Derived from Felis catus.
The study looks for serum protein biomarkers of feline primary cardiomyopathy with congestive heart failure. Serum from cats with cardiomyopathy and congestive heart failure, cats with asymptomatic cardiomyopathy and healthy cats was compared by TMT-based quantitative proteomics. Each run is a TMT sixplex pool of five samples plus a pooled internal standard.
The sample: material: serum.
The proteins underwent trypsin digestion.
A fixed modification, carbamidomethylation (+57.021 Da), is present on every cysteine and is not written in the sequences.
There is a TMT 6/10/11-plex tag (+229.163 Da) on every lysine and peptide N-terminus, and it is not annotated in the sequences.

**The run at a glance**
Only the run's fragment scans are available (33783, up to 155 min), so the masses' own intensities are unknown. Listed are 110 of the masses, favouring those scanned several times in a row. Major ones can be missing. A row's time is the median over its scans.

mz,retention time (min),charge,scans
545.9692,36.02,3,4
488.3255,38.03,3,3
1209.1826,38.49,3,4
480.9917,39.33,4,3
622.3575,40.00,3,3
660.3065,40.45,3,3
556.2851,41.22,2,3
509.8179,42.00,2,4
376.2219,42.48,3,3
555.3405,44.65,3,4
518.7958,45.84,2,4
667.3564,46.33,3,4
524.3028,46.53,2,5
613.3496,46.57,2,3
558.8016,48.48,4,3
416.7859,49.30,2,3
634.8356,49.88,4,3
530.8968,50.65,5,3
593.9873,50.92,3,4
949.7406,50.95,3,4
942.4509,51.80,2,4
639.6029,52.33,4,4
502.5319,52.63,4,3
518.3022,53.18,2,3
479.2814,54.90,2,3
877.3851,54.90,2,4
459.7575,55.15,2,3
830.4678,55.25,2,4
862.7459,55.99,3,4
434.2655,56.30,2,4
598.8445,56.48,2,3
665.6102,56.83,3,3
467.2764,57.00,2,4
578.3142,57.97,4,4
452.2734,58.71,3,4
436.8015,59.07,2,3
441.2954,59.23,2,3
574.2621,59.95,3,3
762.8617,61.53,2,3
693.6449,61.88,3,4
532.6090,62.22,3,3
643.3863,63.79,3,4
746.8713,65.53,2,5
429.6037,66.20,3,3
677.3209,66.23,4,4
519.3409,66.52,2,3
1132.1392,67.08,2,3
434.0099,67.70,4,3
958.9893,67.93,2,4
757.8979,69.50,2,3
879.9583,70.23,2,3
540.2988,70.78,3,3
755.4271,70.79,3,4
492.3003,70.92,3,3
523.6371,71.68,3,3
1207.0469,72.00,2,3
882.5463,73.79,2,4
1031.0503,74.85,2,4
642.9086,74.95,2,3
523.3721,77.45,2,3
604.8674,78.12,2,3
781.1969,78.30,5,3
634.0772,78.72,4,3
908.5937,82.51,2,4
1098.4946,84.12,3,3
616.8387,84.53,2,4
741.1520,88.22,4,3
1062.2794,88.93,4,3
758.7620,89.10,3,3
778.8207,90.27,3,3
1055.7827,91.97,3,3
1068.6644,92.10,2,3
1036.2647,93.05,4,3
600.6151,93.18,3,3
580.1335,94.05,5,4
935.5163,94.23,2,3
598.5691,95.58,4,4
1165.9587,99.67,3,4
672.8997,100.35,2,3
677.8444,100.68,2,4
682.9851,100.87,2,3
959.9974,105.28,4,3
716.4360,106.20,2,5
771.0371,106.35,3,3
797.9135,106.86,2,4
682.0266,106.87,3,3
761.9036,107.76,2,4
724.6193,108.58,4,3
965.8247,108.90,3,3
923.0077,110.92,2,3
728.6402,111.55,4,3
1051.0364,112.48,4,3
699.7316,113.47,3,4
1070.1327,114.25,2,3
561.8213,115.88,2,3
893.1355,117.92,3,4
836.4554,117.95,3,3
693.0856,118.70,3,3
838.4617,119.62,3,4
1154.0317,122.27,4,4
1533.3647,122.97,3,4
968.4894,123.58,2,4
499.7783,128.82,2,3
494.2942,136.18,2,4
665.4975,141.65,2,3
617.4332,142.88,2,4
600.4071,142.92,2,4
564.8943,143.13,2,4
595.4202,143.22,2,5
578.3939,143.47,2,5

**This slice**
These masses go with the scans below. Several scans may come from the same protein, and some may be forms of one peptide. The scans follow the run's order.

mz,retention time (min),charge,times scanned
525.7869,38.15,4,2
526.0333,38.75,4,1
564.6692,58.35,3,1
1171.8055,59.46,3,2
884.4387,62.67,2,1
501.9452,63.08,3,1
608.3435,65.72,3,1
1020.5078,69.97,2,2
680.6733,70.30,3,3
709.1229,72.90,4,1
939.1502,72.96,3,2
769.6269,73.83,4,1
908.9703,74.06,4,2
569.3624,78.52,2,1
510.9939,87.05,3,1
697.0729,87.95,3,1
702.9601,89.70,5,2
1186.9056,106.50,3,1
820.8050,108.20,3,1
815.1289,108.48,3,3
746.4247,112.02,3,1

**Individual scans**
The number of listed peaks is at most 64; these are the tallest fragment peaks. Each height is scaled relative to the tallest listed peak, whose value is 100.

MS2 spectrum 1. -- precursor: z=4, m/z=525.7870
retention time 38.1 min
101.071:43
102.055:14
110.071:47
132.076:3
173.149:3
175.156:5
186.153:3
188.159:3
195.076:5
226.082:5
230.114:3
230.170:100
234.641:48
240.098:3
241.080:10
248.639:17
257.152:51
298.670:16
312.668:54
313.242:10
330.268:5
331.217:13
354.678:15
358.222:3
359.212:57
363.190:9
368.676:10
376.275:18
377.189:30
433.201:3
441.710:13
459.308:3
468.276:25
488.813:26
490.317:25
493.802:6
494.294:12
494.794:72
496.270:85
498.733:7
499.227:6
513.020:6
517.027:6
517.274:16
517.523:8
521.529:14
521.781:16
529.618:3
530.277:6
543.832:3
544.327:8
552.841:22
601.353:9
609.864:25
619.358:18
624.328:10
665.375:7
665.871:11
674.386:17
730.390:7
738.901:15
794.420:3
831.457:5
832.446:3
Identified fragments: 376.275 is y1 +K, 490.317 is y2 +N, 619.358 is y3 +E, 488.813 is y4++ +K, 552.841 is y5++ +Q, 609.864 is y6++ +N, 674.386 is y7++ +E, 738.901 is y8++ +E, 359.212 is b1 +E, 496.270 is b2 +H, 248.639 is b2++, 624.328 is b3 +Q, 312.668 is b3++, 377.189 is b4++ +E, 441.710 is b5++ +E, 498.733 is b6++ +N, 601.353 is y3-H2O, 543.832 is y5-H2O++, 544.327 is y5-NH3++, 665.375 is y7-H2O++, 665.871 is y7-NH3++, 730.390 is y8-NH3++, 794.420 is y9-NH3++, 368.676 is b4-NH3++, 433.201 is b5-NH3++, 331.217 is a1, 468.276 is a2, 521.529 is precursor-NH3++++, 101.071 is imm. Q, 102.055 is imm. E, 110.071 is imm. H, 230.170 is tag ion, 521.781 is precursor-NH3++++ isotope
Matches:
- EHQEENQKENK (prob. 99%)
Source protein: Alpha-1-acid glycoprotein (ORM1, A0ABI7WZE4)

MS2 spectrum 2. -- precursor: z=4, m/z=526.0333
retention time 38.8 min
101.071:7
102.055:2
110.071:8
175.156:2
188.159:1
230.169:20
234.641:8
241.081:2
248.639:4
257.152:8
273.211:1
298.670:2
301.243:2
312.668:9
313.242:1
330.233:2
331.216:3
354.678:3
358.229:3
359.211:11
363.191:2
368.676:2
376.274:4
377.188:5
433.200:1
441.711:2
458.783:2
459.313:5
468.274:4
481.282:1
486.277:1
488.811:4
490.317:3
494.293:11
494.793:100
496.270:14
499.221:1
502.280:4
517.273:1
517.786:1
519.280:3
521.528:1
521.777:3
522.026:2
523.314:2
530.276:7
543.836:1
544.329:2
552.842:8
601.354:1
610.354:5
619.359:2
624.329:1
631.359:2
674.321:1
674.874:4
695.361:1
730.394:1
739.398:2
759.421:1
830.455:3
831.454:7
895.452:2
Relative to scan 1, the neutral mass is about 0.99 Da heavier. Shared peaks include that scan's b3++, b4++, b5++, y1, y2, y3, y4++ and y5++. Moved by the same mass, divided by the ion's charge: that scan's b6++ to 499.221, y6++ to 610.354, y7++ to 674.874, y8++ to 739.398.
Identified fragments: 376.274 is y1 +K, 490.317 is y2 +N, 619.359 is y3 +E, 488.811 is y4++ +K, 552.842 is y5++ +Q, 610.354 is y6++ +N(deam), 674.874 is y7++ +E, 739.398 is y8++ +E, 359.211 is b1 +E, 496.270 is b2 +H, 248.639 is b2++, 624.329 is b3 +Q, 312.668 is b3++, 377.188 is b4++ +E, 441.711 is b5++ +E, 499.221 is b6++ +N(deam), 601.354 is y3-H2O, 543.836 is y5-H2O++, 544.329 is y5-NH3++, 730.394 is y8-H2O++, 368.676 is b4-NH3++, 433.200 is b5-NH3++, 331.216 is a1, 468.274 is a2, 521.528 is precursor-H2O++++, 521.777 is precursor-NH3++++, 101.071 is imm. Q, 102.055 is imm. E, 110.071 is imm. H, 230.169 is tag ion, 522.026 is precursor-NH3++++ isotope
Matches:
- EHQEEN(deam)QKENK (prob. 99%)
Source protein: Alpha-1-acid glycoprotein (ORM1, A0ABI7WZE4)

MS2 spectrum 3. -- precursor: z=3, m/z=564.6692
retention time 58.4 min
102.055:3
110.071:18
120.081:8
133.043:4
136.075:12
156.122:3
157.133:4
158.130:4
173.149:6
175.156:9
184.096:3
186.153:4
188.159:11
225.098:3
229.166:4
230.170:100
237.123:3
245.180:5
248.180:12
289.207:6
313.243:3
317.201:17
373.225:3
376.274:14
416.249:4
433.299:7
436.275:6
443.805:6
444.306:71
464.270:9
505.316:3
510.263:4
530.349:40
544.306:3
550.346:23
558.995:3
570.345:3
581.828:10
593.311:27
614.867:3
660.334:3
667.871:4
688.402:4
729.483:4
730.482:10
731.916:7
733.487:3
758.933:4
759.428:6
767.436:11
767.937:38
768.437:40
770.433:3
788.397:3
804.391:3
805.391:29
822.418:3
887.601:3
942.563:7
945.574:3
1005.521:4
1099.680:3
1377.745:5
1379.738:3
Identified fragments: 376.274 is y1 +K, 433.299 is y2 +G, 530.349 is y3 +P, 887.601 is y4 +K, 444.306 is y4++, 1099.680 is y6 +PD, 550.346 is y6++, 614.867 is y7++ +E, 688.402 is y8++ +F, 317.201 is b1 +S, 464.270 is b2 +F, 593.311 is b3 +E, 805.391 is b5 +PD, 581.828 is b6++ +K, 289.207 is a1, 436.275 is a2, 558.995 is precursor-NH3+++, 570.345 is int(PDK), 102.055 is imm. E, 120.081 is imm. F, 230.170 is tag ion
Matches:
- SFEPDKPGK (prob. 99%)
Source protein: Paraoxonase (PON1, A0ABI7WBS0)

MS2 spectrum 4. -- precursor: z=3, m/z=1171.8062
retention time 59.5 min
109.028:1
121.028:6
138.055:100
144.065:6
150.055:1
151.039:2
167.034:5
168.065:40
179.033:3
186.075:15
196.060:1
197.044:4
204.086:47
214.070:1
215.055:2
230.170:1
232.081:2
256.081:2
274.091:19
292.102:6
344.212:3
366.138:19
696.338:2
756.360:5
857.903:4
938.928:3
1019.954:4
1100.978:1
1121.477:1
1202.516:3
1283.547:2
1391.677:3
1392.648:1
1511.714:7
Identified fragments: -
Matches: no reliable match

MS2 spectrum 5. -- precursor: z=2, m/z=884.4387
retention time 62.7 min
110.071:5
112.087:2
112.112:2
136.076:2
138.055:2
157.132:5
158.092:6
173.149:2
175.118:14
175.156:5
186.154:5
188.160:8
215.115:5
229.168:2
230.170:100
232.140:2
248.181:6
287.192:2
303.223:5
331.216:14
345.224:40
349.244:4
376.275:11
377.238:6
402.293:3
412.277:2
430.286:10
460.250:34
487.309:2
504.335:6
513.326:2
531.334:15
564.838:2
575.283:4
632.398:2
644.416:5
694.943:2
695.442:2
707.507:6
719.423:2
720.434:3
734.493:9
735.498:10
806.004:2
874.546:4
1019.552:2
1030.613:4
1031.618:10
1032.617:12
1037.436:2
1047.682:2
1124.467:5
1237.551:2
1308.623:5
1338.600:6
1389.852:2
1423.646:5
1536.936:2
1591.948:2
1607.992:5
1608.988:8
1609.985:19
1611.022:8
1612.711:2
Identified fragments: 175.118 is y1 +R, 232.140 is y2 +G, 345.224 is y3 +I, 460.250 is y4 +D, 575.283 is y5 +N(deam), 1037.436 is y10, 1124.467 is y11 +S, 1237.551 is y12 +I, 1338.600 is y13 +T, 331.216 is b1 +T, 430.286 is b2 +V, 531.334 is b3 +T, 644.416 is b4 +I, 1019.552 is b8, 1308.623 is b11 +SSN(deam), 1423.646 is b12 +D, 158.092 is y1-NH3, 215.115 is y2-NH3, 412.277 is b2-H2O, 513.326 is b3-H2O, 303.223 is a1, 402.293 is a2, 112.087 is imm. R-NH3, 230.170 is tag ion
Matches:
- TVTISCAGSSN(deam)DIGR (prob. 99%)
Source protein: Ig lambda variable (A0A291NHA0)

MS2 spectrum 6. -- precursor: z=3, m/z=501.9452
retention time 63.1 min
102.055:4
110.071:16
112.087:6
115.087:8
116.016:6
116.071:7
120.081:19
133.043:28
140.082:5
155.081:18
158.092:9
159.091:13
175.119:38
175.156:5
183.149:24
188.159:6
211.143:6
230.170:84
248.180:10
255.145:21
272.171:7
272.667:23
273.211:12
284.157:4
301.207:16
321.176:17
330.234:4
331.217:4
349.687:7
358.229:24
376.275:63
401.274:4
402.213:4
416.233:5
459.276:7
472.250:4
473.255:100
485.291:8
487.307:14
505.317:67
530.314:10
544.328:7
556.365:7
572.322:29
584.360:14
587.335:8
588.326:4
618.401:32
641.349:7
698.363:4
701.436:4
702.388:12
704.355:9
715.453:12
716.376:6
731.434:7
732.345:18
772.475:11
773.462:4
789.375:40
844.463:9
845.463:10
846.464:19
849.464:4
Identified fragments: 376.275 is y1 +K, 505.317 is y2 +E, 618.401 is y3 +L, 715.453 is y4 +P, 772.475 is y5 +G, 358.229 is b1 +Q, 473.255 is b2 +D, 572.322 is b3 +V, 789.375 is b5 +CG, 487.307 is y2-H2O, 330.234 is a1, 544.328 is a3, 155.081 is int(GP), 183.149 is int(PL-CO), 211.143 is int(PL), 102.055 is imm. E, 133.043 is imm. C(cam), 230.170 is tag ion
Matches:
- QDVCGPLEK (prob. 99%)
Source protein: Alpha-1-acid glycoprotein (ORM1, A0ABI7WZE4)

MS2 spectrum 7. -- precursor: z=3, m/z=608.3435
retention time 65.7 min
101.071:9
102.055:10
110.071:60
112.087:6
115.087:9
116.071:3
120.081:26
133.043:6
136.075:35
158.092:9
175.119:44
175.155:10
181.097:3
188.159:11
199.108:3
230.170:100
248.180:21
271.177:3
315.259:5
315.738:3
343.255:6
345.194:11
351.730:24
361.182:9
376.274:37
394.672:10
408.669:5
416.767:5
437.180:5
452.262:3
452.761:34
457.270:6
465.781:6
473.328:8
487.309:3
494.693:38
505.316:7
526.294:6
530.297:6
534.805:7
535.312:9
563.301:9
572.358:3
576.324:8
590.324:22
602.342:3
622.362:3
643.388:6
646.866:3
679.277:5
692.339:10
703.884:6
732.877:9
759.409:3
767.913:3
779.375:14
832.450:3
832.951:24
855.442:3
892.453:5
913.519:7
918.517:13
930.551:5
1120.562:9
Identified fragments: 376.274 is y1 +K, 930.551 is y6, 465.781 is y6++, 703.884 is y10++, 345.194 is b1 +D, 563.301 is b3 +AF, 692.339 is b4 +E, 779.375 is b5 +S, 892.453 is b6 +I, 913.519 is y6-NH3, 457.270 is y6-NH3++, 535.312 is a3, 102.055 is imm. E, 112.087 is imm. R-NH3, 120.081 is imm. F, 230.170 is tag ion
Matches:
- DAFESIPEATRK picked at isotope +1 (prob. 99%)
Source protein: Apolipoprotein C-I (APOC1, P0DM82)

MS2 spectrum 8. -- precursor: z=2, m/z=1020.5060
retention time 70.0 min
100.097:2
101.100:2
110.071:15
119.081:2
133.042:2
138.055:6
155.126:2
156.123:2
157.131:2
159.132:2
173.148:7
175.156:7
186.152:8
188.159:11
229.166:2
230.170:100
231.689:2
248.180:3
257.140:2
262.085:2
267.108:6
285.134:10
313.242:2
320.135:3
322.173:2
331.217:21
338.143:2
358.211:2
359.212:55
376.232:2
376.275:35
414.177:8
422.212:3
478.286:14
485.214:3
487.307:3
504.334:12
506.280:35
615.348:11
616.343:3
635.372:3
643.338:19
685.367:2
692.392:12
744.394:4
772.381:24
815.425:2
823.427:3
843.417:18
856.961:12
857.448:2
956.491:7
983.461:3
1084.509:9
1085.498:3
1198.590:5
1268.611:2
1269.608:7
Identified fragments: 376.275 is y1 +K, 504.334 is y2 +Q, 635.372 is y3 +M, 692.392 is y4 +G, 823.427 is y5 +M, 983.461 is y6 +C, 1084.509 is y7 +T, 359.212 is b1 +E, 506.280 is b2 +F, 643.338 is b3 +H, 772.381 is b4 +E, 843.417 is b5 +A, 956.491 is b6 +I, 487.307 is y2-NH3, 331.217 is a1, 478.286 is a2, 615.348 is a3, 815.425 is a5, 257.140 is int(FH-CO), 262.085 is int(TC), 267.108 is int(HE), 285.134 is int(FH), 320.135 is int(HEA-H2O), 338.143 is int(HEA), 414.177 is int(FHE), 485.214 is int(FHEA), 110.071 is imm. H, 133.042 is imm. C(cam), 230.170 is tag ion
Matches:
- EFHEAITCMGMQK (prob. 99%)
Source protein: Alpha-1-acid glycoprotein (ORM1, A0ABI7WZE4)

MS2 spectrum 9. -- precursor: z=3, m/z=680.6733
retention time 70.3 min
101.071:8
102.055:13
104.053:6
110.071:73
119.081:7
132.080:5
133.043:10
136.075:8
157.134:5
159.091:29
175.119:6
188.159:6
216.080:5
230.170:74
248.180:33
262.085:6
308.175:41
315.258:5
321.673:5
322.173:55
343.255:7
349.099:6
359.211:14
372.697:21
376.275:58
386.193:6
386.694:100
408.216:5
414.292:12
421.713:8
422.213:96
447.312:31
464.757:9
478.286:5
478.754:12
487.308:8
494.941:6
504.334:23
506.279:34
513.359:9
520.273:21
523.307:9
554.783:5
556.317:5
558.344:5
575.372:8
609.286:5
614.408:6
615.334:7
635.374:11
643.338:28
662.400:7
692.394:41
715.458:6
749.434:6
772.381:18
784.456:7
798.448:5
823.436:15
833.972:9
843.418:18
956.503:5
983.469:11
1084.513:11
Same neutral mass as scan 8, at another charge and at about the same time. The peaks in common include scan 8's b6, y1, y2, y3, y4, y5, y6 and y7.
Identified fragments: 376.275 is y1 +K, 504.334 is y2 +Q, 635.374 is y3 +M, 692.394 is y4 +G, 823.436 is y5 +M, 983.469 is y6 +C, 1084.513 is y7 +T, 359.211 is b1 +E, 506.279 is b2 +F, 643.338 is b3 +H, 322.173 is b3++, 772.381 is b4 +E, 386.694 is b4++, 843.418 is b5 +A, 422.213 is b5++, 956.503 is b6 +I, 478.754 is b6++, 487.308 is y2-NH3, 520.273 is b7-H2O++, 478.286 is a2, 262.085 is int(TC), 349.099 is int(CMG), 101.071 is imm. Q, 102.055 is imm. E, 104.053 is imm. M, 110.071 is imm. H, 133.043 is imm. C(cam), 230.170 is tag ion
Matches:
- EFHEAITCMGMQK (prob. 99%)
Source protein: Alpha-1-acid glycoprotein (ORM1, A0ABI7WZE4)

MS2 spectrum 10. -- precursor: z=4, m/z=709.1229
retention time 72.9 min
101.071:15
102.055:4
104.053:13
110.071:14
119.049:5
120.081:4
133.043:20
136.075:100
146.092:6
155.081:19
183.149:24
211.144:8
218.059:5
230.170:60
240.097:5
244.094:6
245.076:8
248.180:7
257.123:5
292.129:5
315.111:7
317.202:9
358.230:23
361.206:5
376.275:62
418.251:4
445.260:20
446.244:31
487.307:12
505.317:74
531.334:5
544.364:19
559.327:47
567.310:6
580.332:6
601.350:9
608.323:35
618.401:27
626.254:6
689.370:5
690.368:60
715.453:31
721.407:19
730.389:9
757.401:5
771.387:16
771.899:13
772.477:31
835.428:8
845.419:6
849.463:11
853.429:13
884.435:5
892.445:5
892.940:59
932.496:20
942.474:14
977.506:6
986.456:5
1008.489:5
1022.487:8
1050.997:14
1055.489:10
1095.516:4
Identified fragments: 376.275 is y1 +K, 505.317 is y2 +E, 618.401 is y3 +L, 317.202 is b1 +S, 446.244 is b2 +E, 559.327 is b3 +I, 690.368 is b4 +M, 853.429 is b5 +Y, 1055.489 is b7 +SD, 835.428 is b10++ +EKQ, 892.940 is b11++ +D, 942.474 is b12++ +V, 1022.487 is b13++ +C, 1050.997 is b14++ +G, 487.307 is y2-H2O, 884.435 is b11-NH3++, 418.251 is a2, 531.334 is a3, 218.059 is int(CG), 244.094 is int(QD), 245.076 is int(DE), 601.350 is int(KQD), 689.370 is int(SDEK), 730.389 is int(DEKQ), 101.071 is imm. Q, 102.055 is imm. E, 104.053 is imm. M, 133.043 is imm. C(cam), 136.075 is imm. Y, 230.170 is tag ion
Matches:
- SEIMYSDEKQDVCGP(ox)LEK picked at isotope +2 (prob. 90%)
Source protein: Alpha-1-acid glycoprotein (ORM1, A0ABI7WZE4)

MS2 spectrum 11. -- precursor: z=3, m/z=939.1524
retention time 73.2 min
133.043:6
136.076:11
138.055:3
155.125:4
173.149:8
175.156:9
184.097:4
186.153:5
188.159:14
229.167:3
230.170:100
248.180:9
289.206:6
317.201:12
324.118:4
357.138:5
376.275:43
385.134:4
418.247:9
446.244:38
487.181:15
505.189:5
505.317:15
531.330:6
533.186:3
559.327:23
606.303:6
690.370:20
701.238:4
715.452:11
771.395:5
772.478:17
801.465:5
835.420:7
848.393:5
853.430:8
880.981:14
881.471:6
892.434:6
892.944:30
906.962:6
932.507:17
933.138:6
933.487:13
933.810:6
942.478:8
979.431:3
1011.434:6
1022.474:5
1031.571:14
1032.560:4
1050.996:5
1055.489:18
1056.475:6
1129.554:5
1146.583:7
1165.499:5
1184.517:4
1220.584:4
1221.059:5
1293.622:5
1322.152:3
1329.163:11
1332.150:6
Against scan 6, the neutral mass is about 1311.62 Da heavier. The peaks in common include scan 6's y1, y2, y4 and y5.
Identified fragments: 376.275 is y1 +K, 505.317 is y2 +E, 715.452 is y4 +PL, 772.478 is y5 +G, 932.507 is y6 +C, 1031.571 is y7 +V, 1146.583 is y8 +D, 880.981 is y11++ +EKQ, 317.201 is b1 +S, 446.244 is b2 +E, 559.327 is b3 +I, 690.370 is b4 +M, 853.430 is b5 +Y, 1055.489 is b7 +SD, 1184.517 is b8 +E, 771.395 is b9++ +K, 835.420 is b10++ +Q, 892.944 is b11++ +D, 942.478 is b12++ +V, 1022.474 is b13++ +C, 1050.996 is b14++ +G, 1220.584 is b17++ +PLE, 1129.554 is y8-NH3, 289.206 is a1, 418.247 is a2, 531.330 is a3, 933.138 is precursor-H2O+++, 933.487 is precursor-NH3+++, 133.043 is imm. C(cam), 136.076 is imm. Y, 230.170 is tag ion
Matches:
- SEIMYSDEKQDVCGPLEK (prob. 99%)
Source protein: Alpha-1-acid glycoprotein (ORM1, A0ABI7WZE4)

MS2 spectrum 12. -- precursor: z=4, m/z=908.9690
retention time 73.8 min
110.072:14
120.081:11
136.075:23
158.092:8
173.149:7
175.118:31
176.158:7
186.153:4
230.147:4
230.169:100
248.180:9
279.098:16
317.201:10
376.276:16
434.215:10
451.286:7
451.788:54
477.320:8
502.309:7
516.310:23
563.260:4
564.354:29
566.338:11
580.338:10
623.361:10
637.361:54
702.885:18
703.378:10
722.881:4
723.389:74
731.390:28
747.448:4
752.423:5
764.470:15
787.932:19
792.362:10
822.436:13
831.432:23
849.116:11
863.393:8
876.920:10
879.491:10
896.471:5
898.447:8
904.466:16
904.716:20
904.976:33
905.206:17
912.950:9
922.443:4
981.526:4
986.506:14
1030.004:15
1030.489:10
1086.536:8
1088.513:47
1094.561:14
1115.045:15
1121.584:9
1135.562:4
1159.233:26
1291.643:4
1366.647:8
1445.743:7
Identified fragments: 175.118 is y1 +R, 434.215 is y3 +QM, 563.260 is y4 +E, 792.362 is y6 +TQ, 863.393 is y7 +A, 1088.513 is y9 +PQ, 723.389 is y10++ +K, 831.432 is y12++ +TD, 912.950 is y13++ +Y, 1030.004 is y15++ +SF, 1086.536 is y16++ +L, 1115.045 is y17++ +G, 317.201 is b1 +S, 451.788 is b4++ +LKD, 516.310 is b5++ +E, 580.338 is b6++ +Q, 637.361 is b7++ +N, 702.885 is b8++ +M, 731.390 is b9++ +G, 787.932 is b10++ +L, 904.976 is b12++ +SF, 986.506 is b13++ +Y, 1094.561 is b15++ +TD, 849.116 is b16+++ +K, 981.526 is b20+++, 158.092 is y1-NH3, 722.881 is b9-NH3++, 822.436 is b11-H2O++, 896.471 is b12-NH3++, 904.466 is precursor-H2O++++, 904.716 is precursor-NH3++++, 120.081 is imm. F, 136.075 is imm. Y, 230.169 is tag ion
Matches:
- SLKDEQNMGLSFYTDKPQATQEQMR (prob. 99%)
Source protein: Alpha-1-acid glycoprotein (ORM1, A0ABI7WZE4)

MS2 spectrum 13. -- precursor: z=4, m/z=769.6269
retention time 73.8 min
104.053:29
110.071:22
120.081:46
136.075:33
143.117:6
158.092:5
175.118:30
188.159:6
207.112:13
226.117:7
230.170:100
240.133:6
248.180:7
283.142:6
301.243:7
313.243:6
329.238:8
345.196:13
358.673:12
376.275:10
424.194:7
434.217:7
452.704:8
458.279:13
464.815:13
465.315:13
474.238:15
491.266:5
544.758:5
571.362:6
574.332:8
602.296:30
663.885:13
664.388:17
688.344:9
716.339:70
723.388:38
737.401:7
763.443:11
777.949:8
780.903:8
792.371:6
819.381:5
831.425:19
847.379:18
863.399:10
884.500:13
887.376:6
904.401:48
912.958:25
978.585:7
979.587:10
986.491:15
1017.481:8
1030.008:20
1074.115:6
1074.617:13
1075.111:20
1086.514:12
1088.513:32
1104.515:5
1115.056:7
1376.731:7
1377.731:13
Against scan 12, this peptide measures about 557.37 Da lighter. The peaks in common include scan 12's y6, y7, y9, y10++, y12++, y13++, y15++ and y17++.
Identified fragments: 175.118 is y1 +R, 434.217 is y3 +QM, 792.371 is y6 +TQE, 863.399 is y7 +A, 1088.513 is y9 +PQ, 544.758 is y9++, 723.388 is y10++ +K, 780.903 is y11++ +D, 831.425 is y12++ +T, 912.958 is y13++ +Y, 986.491 is y14++ +F, 1030.008 is y15++ +S, 1115.056 is y17++ +GL, 345.196 is b1 +D, 474.238 is b2 +E, 602.296 is b3 +Q, 716.339 is b4 +N, 847.379 is b5 +M, 904.401 is b6 +G, 1017.481 is b7 +L, 1104.515 is b8 +S, 158.092 is y1-NH3, 887.376 is b6-NH3, 1086.514 is b8-H2O, 688.344 is a4, 819.381 is a5, 226.117 is int(PQ), 737.401 is int(YTDK), 104.053 is imm. M, 120.081 is imm. F, 136.075 is imm. Y, 230.170 is tag ion
Matches:
- DEQNMGLSFYTDKPQATQEQMR (prob. 99%)
Source protein: Alpha-1-acid glycoprotein (ORM1, A0ABI7WZE4)

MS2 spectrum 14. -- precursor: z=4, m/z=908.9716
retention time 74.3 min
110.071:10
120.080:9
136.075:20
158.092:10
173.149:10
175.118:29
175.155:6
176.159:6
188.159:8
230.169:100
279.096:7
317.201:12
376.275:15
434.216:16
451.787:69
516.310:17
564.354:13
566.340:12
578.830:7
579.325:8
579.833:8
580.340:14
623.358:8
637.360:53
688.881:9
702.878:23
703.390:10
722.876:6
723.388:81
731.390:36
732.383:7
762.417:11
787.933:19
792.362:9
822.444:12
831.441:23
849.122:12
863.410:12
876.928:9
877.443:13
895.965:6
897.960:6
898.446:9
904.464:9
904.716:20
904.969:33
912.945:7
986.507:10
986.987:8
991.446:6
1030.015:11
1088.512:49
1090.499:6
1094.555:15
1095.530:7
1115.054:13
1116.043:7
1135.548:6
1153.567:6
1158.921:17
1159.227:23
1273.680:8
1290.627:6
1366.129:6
Same precursor as scan 12. Recurring here: scan 12's y3, y6, y7, y9, y10++, y13++, y15++ and y17++.
Identified fragments: 175.118 is y1 +R, 434.216 is y3 +QM, 792.362 is y6 +TQE, 863.410 is y7 +A, 991.446 is y8 +Q, 1088.512 is y9 +P, 723.388 is y10++ +K, 912.945 is y13++ +YTD, 1030.015 is y15++ +SF, 1115.054 is y17++ +GL, 1366.129 is y21++, 317.201 is b1 +S, 451.787 is b4++ +LKD, 516.310 is b5++ +E, 580.340 is b6++ +Q, 637.360 is b7++ +N, 702.878 is b8++ +M, 731.390 is b9++ +G, 787.933 is b10++ +L, 831.441 is b11++ +S, 904.969 is b12++ +F, 986.507 is b13++ +Y, 1094.555 is b15++ +TD, 849.122 is b16+++ +K, 1153.567 is b24+++, 158.092 is y1-NH3, 722.876 is b9-NH3++, 822.444 is b11-H2O++, 895.965 is b12-H2O++, 904.464 is precursor-H2O++++, 904.716 is precursor-NH3++++, 120.080 is imm. F, 136.075 is imm. Y, 230.169 is tag ion
Matches:
- SLKDEQNMGLSFYTDKPQATQEQMR (prob. 99%)
Source protein: Alpha-1-acid glycoprotein (ORM1, A0ABI7WZE4)

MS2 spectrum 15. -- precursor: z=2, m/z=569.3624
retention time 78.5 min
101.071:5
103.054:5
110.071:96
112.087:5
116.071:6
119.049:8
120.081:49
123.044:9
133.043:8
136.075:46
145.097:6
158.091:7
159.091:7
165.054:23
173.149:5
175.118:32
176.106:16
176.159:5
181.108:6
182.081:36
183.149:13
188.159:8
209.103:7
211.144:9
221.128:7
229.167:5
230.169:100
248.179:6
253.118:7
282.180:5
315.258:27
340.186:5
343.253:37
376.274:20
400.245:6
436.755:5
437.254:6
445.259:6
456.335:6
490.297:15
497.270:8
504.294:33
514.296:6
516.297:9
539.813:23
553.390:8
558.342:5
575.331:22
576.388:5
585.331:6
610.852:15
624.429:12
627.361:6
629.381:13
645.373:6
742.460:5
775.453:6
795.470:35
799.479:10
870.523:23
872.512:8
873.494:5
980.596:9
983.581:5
Identified fragments: 175.118 is y1 +R, 514.296 is y4 +PLE, 585.331 is y5 +A, 795.470 is y7 +PI, 343.253 is b1 +L, 553.390 is b3 +PI, 624.429 is b4 +A, 158.091 is y1-NH3, 497.270 is y4-NH3, 315.258 is a1, 112.087 is imm. R-NH3, 230.169 is tag ion
Matches:
- LPIAPLER (prob. 90%)
Source protein: Complement C1s (C1S, A0ABI7YR20)

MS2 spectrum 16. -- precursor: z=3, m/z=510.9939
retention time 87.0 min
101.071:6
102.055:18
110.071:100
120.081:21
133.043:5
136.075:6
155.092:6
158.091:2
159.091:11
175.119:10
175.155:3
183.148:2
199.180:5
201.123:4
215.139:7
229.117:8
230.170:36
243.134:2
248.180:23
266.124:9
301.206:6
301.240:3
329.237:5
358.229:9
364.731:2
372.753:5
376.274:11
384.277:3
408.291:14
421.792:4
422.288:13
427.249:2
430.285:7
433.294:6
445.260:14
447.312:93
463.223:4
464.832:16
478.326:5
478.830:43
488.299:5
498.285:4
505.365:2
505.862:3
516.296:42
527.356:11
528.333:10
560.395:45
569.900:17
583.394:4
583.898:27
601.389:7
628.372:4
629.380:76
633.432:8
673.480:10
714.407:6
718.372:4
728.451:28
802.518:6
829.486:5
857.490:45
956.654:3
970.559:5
Identified fragments: 175.119 is y1 +R, 445.260 is y3 +NR, 802.518 is y4 +K, 301.206 is b1 +A, 629.380 is b4 +QLS, 728.451 is b5 +V, 158.091 is y1-NH3, 427.249 is y3-H2O, 601.389 is a4, 101.071 is imm. Q, 230.170 is tag ion
Matches:
- AQLSVKNRR picked at isotope +1 (prob. 65%)
- AQSLVKNRR picked at isotope +1 (prob. 30%)
Two adjacent residues could be the other way round.
Source protein: Protein phosphatase 1 regulatory subunit 9A (PPP1R9A, A0ABI7WBC6), if the peptide is right

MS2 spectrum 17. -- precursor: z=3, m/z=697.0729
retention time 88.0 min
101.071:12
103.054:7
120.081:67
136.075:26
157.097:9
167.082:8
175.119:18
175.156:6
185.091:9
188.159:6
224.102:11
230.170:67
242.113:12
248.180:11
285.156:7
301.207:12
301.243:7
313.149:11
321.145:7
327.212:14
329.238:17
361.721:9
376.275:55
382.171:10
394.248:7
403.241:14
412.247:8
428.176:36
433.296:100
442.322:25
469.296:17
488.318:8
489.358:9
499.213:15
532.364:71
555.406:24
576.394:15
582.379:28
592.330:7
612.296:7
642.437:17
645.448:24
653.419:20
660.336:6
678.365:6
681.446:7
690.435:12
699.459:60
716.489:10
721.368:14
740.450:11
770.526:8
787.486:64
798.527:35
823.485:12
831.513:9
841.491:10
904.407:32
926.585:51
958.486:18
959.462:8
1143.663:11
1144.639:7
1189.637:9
Identified fragments: 376.275 is y1 +K, 489.358 is y2 +L, 576.394 is y3 +S, 690.435 is y4 +N, 787.486 is y5 +P, 394.248 is y5++, 301.207 is b1 +A, 469.296 is b3 +PA, 582.379 is b4 +I, 653.419 is b5 +A, 740.450 is b6 +S, 841.491 is b7 +T, 1189.637 is b10 +FSN, 823.485 is b7-H2O, 120.081 is imm. F, 230.170 is tag ion
Matches:
- APAIASTFSNIPNSLK (prob. 99%)
Source protein: Apolipoprotein C-I (APOC1, P0DM82)

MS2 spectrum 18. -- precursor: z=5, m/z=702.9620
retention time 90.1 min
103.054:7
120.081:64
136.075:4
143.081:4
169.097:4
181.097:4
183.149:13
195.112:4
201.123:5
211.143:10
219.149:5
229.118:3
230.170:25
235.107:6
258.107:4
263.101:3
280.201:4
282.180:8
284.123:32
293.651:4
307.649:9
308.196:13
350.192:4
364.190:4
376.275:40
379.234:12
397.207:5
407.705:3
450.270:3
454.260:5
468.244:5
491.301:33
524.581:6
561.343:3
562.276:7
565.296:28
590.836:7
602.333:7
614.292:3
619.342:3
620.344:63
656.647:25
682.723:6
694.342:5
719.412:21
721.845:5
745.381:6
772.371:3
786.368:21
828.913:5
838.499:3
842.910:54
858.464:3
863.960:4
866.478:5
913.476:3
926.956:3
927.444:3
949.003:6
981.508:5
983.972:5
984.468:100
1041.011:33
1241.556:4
Identified fragments: 376.275 is y1 +K, 491.301 is y2 +D, 620.344 is y3 +E, 719.412 is y4 +V, 866.478 is y5 +F, 981.508 is y6 +D, 454.260 is b2 +SH, 614.292 is b3 +C, 307.649 is b3++, 364.190 is b4++ +I, 407.705 is b5++ +S, 721.845 is b10++, 786.368 is b11++ +E, 524.581 is b11+++, 842.910 is b12++ +L, 562.276 is b12+++, 926.956 is b14++ +PA, 984.468 is b15++ +D, 656.647 is b15+++, 1041.011 is b16++ +L, 694.342 is b16+++, 602.333 is y3-H2O, 143.081 is int(AA), 169.097 is int(PA), 183.149 is int(LP-CO), 195.112 is int(PP), 201.123 is int(IS), 211.143 is int(LP), 229.118 is int(EV), 235.107 is int(DF-CO), 258.107 is int(AAD), 263.101 is int(DF), 282.180 is int(LPA), 284.123 is int(PAD), 308.196 is int(LPP), 379.234 is int(PPLA), 397.207 is int(LPAD), 450.270 is int(PPLAA), 468.244 is int(PLAAD), 565.296 is int(PPLAAD), 120.081 is imm. F, 230.170 is tag ion
Matches:
- SHCISEVERDELPADLPPLAADFVEDK (prob. 75%)

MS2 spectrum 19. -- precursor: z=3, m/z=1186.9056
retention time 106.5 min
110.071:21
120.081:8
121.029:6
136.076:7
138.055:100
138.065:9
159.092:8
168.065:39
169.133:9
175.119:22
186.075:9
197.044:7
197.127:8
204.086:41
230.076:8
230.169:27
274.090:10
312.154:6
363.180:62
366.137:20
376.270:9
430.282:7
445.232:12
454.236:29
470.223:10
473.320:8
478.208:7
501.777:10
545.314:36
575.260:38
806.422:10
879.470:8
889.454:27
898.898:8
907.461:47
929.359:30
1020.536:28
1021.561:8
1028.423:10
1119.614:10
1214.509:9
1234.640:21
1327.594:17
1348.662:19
Identified fragments: 175.119 is y1 +R, 363.180 is y3 +GM, 478.208 is y4 +N(deam), 575.260 is y5 +P, 929.359 is y8 +GCH, 1028.423 is y9 +V, 1214.509 is y10 +W, 1327.594 is y11 +L, 898.898 is y16++, 430.282 is b2 +SL, 545.314 is b3 +D, 806.422 is b5 +FN, 907.461 is b6 +T, 1020.536 is b7 +L, 1119.614 is b8 +V, 1234.640 is b9 +D, 1348.662 is b10 +N, 889.454 is b6-H2O, 879.470 is a6, 169.133 is int(PV-CO), 197.127 is int(PV), 230.076 is int(DN), 312.154 is int(VDP), 470.223 is int(PVTGD), 110.071 is imm. H, 120.081 is imm. F, 159.092 is imm. W, 230.169 is tag ion
Matches:
- SLDFNTLVDNISVDPVTGDLWVGCHPN(deam)GMR (prob. 98%)
Source protein: Paraoxonase (PON1, A0ABI7WBS0)

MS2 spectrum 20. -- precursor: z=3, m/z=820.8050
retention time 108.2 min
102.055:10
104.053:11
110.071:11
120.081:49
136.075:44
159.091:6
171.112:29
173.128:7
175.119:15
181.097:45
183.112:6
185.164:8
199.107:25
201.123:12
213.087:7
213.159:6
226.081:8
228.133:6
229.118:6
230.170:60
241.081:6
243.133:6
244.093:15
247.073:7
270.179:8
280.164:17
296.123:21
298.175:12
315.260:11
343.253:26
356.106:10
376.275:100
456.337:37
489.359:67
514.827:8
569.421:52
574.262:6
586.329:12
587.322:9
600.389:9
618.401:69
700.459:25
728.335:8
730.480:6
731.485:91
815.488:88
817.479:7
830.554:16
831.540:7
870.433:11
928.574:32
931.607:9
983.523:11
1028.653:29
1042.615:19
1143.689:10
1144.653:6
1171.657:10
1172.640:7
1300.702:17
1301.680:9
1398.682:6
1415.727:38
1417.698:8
Identified fragments: 376.275 is y1 +K, 489.359 is y2 +L, 618.401 is y3 +E, 731.485 is y4 +L, 830.554 is y5 +V, 931.607 is y6 +T, 343.253 is b1 +I, 456.337 is b2 +L, 569.421 is b3 +L, 700.459 is b4 +M, 815.488 is b5 +D, 928.574 is b6 +L, 1042.615 is b7 +N, 1171.657 is b8 +E, 1300.702 is b9 +E, 1415.727 is b10 +D, 600.389 is y3-H2O, 315.260 is a1, 173.128 is int(TV-CO), 183.112 is int(TV-H2O), 185.164 is int(VL-CO), 201.123 is int(TV), 213.159 is int(VL), 226.081 is int(NE-H2O), 228.133 is int(LN), 229.118 is int(DL), 243.133 is int(LE), 244.093 is int(NE), 247.073 is int(MD), 102.055 is imm. E, 104.053 is imm. M, 230.170 is tag ion
Matches:
- ILLMDLNEEDP(ox)TVLELK picked at isotope +1 (prob. 90%)
Source protein: Paraoxonase (PON1, A0ABI7WBS0)

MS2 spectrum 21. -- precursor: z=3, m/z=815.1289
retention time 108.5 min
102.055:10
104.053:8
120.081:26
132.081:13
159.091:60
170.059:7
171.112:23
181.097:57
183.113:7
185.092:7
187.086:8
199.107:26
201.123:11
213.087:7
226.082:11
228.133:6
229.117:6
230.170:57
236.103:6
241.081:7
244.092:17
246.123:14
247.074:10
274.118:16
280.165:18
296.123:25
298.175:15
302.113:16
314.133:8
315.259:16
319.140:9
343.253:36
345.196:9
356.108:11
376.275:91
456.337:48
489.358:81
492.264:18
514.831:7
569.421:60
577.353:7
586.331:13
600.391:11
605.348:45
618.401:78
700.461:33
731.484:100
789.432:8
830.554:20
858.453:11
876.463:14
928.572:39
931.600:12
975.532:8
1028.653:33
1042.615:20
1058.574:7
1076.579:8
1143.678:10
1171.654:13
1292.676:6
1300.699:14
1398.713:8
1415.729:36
Identified fragments: 376.275 is y1 +K, 489.358 is y2 +L, 618.401 is y3 +E, 731.484 is y4 +L, 830.554 is y5 +V, 931.600 is y6 +T, 1028.653 is y7 +P, 514.831 is y7++, 1143.678 is y8 +D, 343.253 is b1 +I, 456.337 is b2 +L, 569.421 is b3 +L, 700.461 is b4 +M, 928.572 is b6 +DL, 1042.615 is b7 +N, 1171.654 is b8 +E, 1300.699 is b9 +E, 1415.729 is b10 +D, 600.391 is y3-H2O, 315.259 is a1, 171.112 is int(PT-CO), 181.097 is int(PT-H2O), 183.113 is int(TV-H2O), 185.092 is int(DP-CO), 199.107 is int(PT), 201.123 is int(TV), 213.087 is int(DP), 226.082 is int(NE-H2O), 228.133 is int(LN), 229.117 is int(DL), 244.092 is int(NE), 247.074 is int(MD), 280.165 is int(PTV-H2O), 296.123 is int(DPT-H2O), 298.175 is int(PTV), 314.133 is int(DPT), 102.055 is imm. E, 104.053 is imm. M, 230.170 is tag ion
Matches:
- ILLMDLNEEDPTVLELK (prob. 99%)
Source protein: Paraoxonase (PON1, A0ABI7WBS0)

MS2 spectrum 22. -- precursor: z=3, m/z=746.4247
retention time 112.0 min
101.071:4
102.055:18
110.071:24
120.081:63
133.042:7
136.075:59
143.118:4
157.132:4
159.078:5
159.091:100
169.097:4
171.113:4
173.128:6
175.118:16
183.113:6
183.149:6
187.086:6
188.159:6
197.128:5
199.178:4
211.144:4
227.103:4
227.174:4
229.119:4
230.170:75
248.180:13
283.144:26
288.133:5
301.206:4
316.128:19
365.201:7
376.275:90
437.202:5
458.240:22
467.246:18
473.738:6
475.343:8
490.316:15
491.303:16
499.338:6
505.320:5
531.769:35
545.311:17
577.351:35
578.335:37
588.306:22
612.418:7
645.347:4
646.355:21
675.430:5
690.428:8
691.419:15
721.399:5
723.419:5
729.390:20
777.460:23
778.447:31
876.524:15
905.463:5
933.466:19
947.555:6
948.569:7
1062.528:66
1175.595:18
Identified fragments: -
Matches: unassigned
Seems to contain ions of: DSITTWEILAVSLSDK, 3+, precursor 746.09. Ions: 376.275 is y1, 491.303 is y2, 545.311 is b3, 578.335 is y3, 691.419 is y4, 778.447 is y5, 1062.528 is b7

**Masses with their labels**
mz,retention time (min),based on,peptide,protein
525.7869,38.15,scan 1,EHQEENQKENK,ORM1
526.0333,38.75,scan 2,EHQEEN(deam)QKENK,ORM1
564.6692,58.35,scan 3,SFEPDKPGK,PON1
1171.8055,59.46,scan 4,unlabelled,-
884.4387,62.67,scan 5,TVTISCAGSSN(deam)DIGR,Ig lambda variable (A0A291NHA0)
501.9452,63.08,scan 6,QDVCGPLEK,ORM1
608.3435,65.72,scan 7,DAFESIPEATRK picked at isotope +1,APOC1
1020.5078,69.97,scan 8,EFHEAITCMGMQK,ORM1
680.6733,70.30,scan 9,EFHEAITCMGMQK,ORM1
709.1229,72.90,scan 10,SEIMYSDEKQDVCGP(ox)LEK picked at isotope +2,ORM1
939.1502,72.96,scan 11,SEIMYSDEKQDVCGPLEK,ORM1
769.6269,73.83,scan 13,DEQNMGLSFYTDKPQATQEQMR,ORM1
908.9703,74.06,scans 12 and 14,SLKDEQNMGLSFYTDKPQATQEQMR,ORM1
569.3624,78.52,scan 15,LPIAPLER,C1S
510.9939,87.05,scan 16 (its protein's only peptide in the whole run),AQLSVKNRR picked at isotope +1 (uncertain),"PPP1R9A, if the peptide is right (rests on one peptide)"
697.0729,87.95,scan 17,APAIASTFSNIPNSLK,APOC1
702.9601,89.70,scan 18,SHCISEVERDELPADLPPLAADFVEDK (uncertain),-
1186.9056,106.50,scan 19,SLDFNTLVDNISVDPVTGDLWVGCHPN(deam)GMR,PON1
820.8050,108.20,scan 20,ILLMDLNEEDP(ox)TVLELK picked at isotope +1,PON1
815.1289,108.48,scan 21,ILLMDLNEEDPTVLELK,PON1
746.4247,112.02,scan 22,unlabelled,-

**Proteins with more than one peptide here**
- Scans 1, 2, 6, 8, 9, 10, 11, 12, 13 and 14: 6 peptides of Alpha-1-acid glycoprotein (ORM1, A0ABI7WZE4). These scans cover residues 133-199 of its 201 residues.
- Scans 3, 19, 20 and 21: 3 peptides of Paraoxonase (PON1, A0ABI7WBS0). These scans cover residues 76-101 and 261-290 of its 333 residues.
- Scans 7 and 17: 2 peptides of Apolipoprotein C-I (APOC1, P0DM82). These scans cover residues 27-42 and 50-61 of its 78 residues.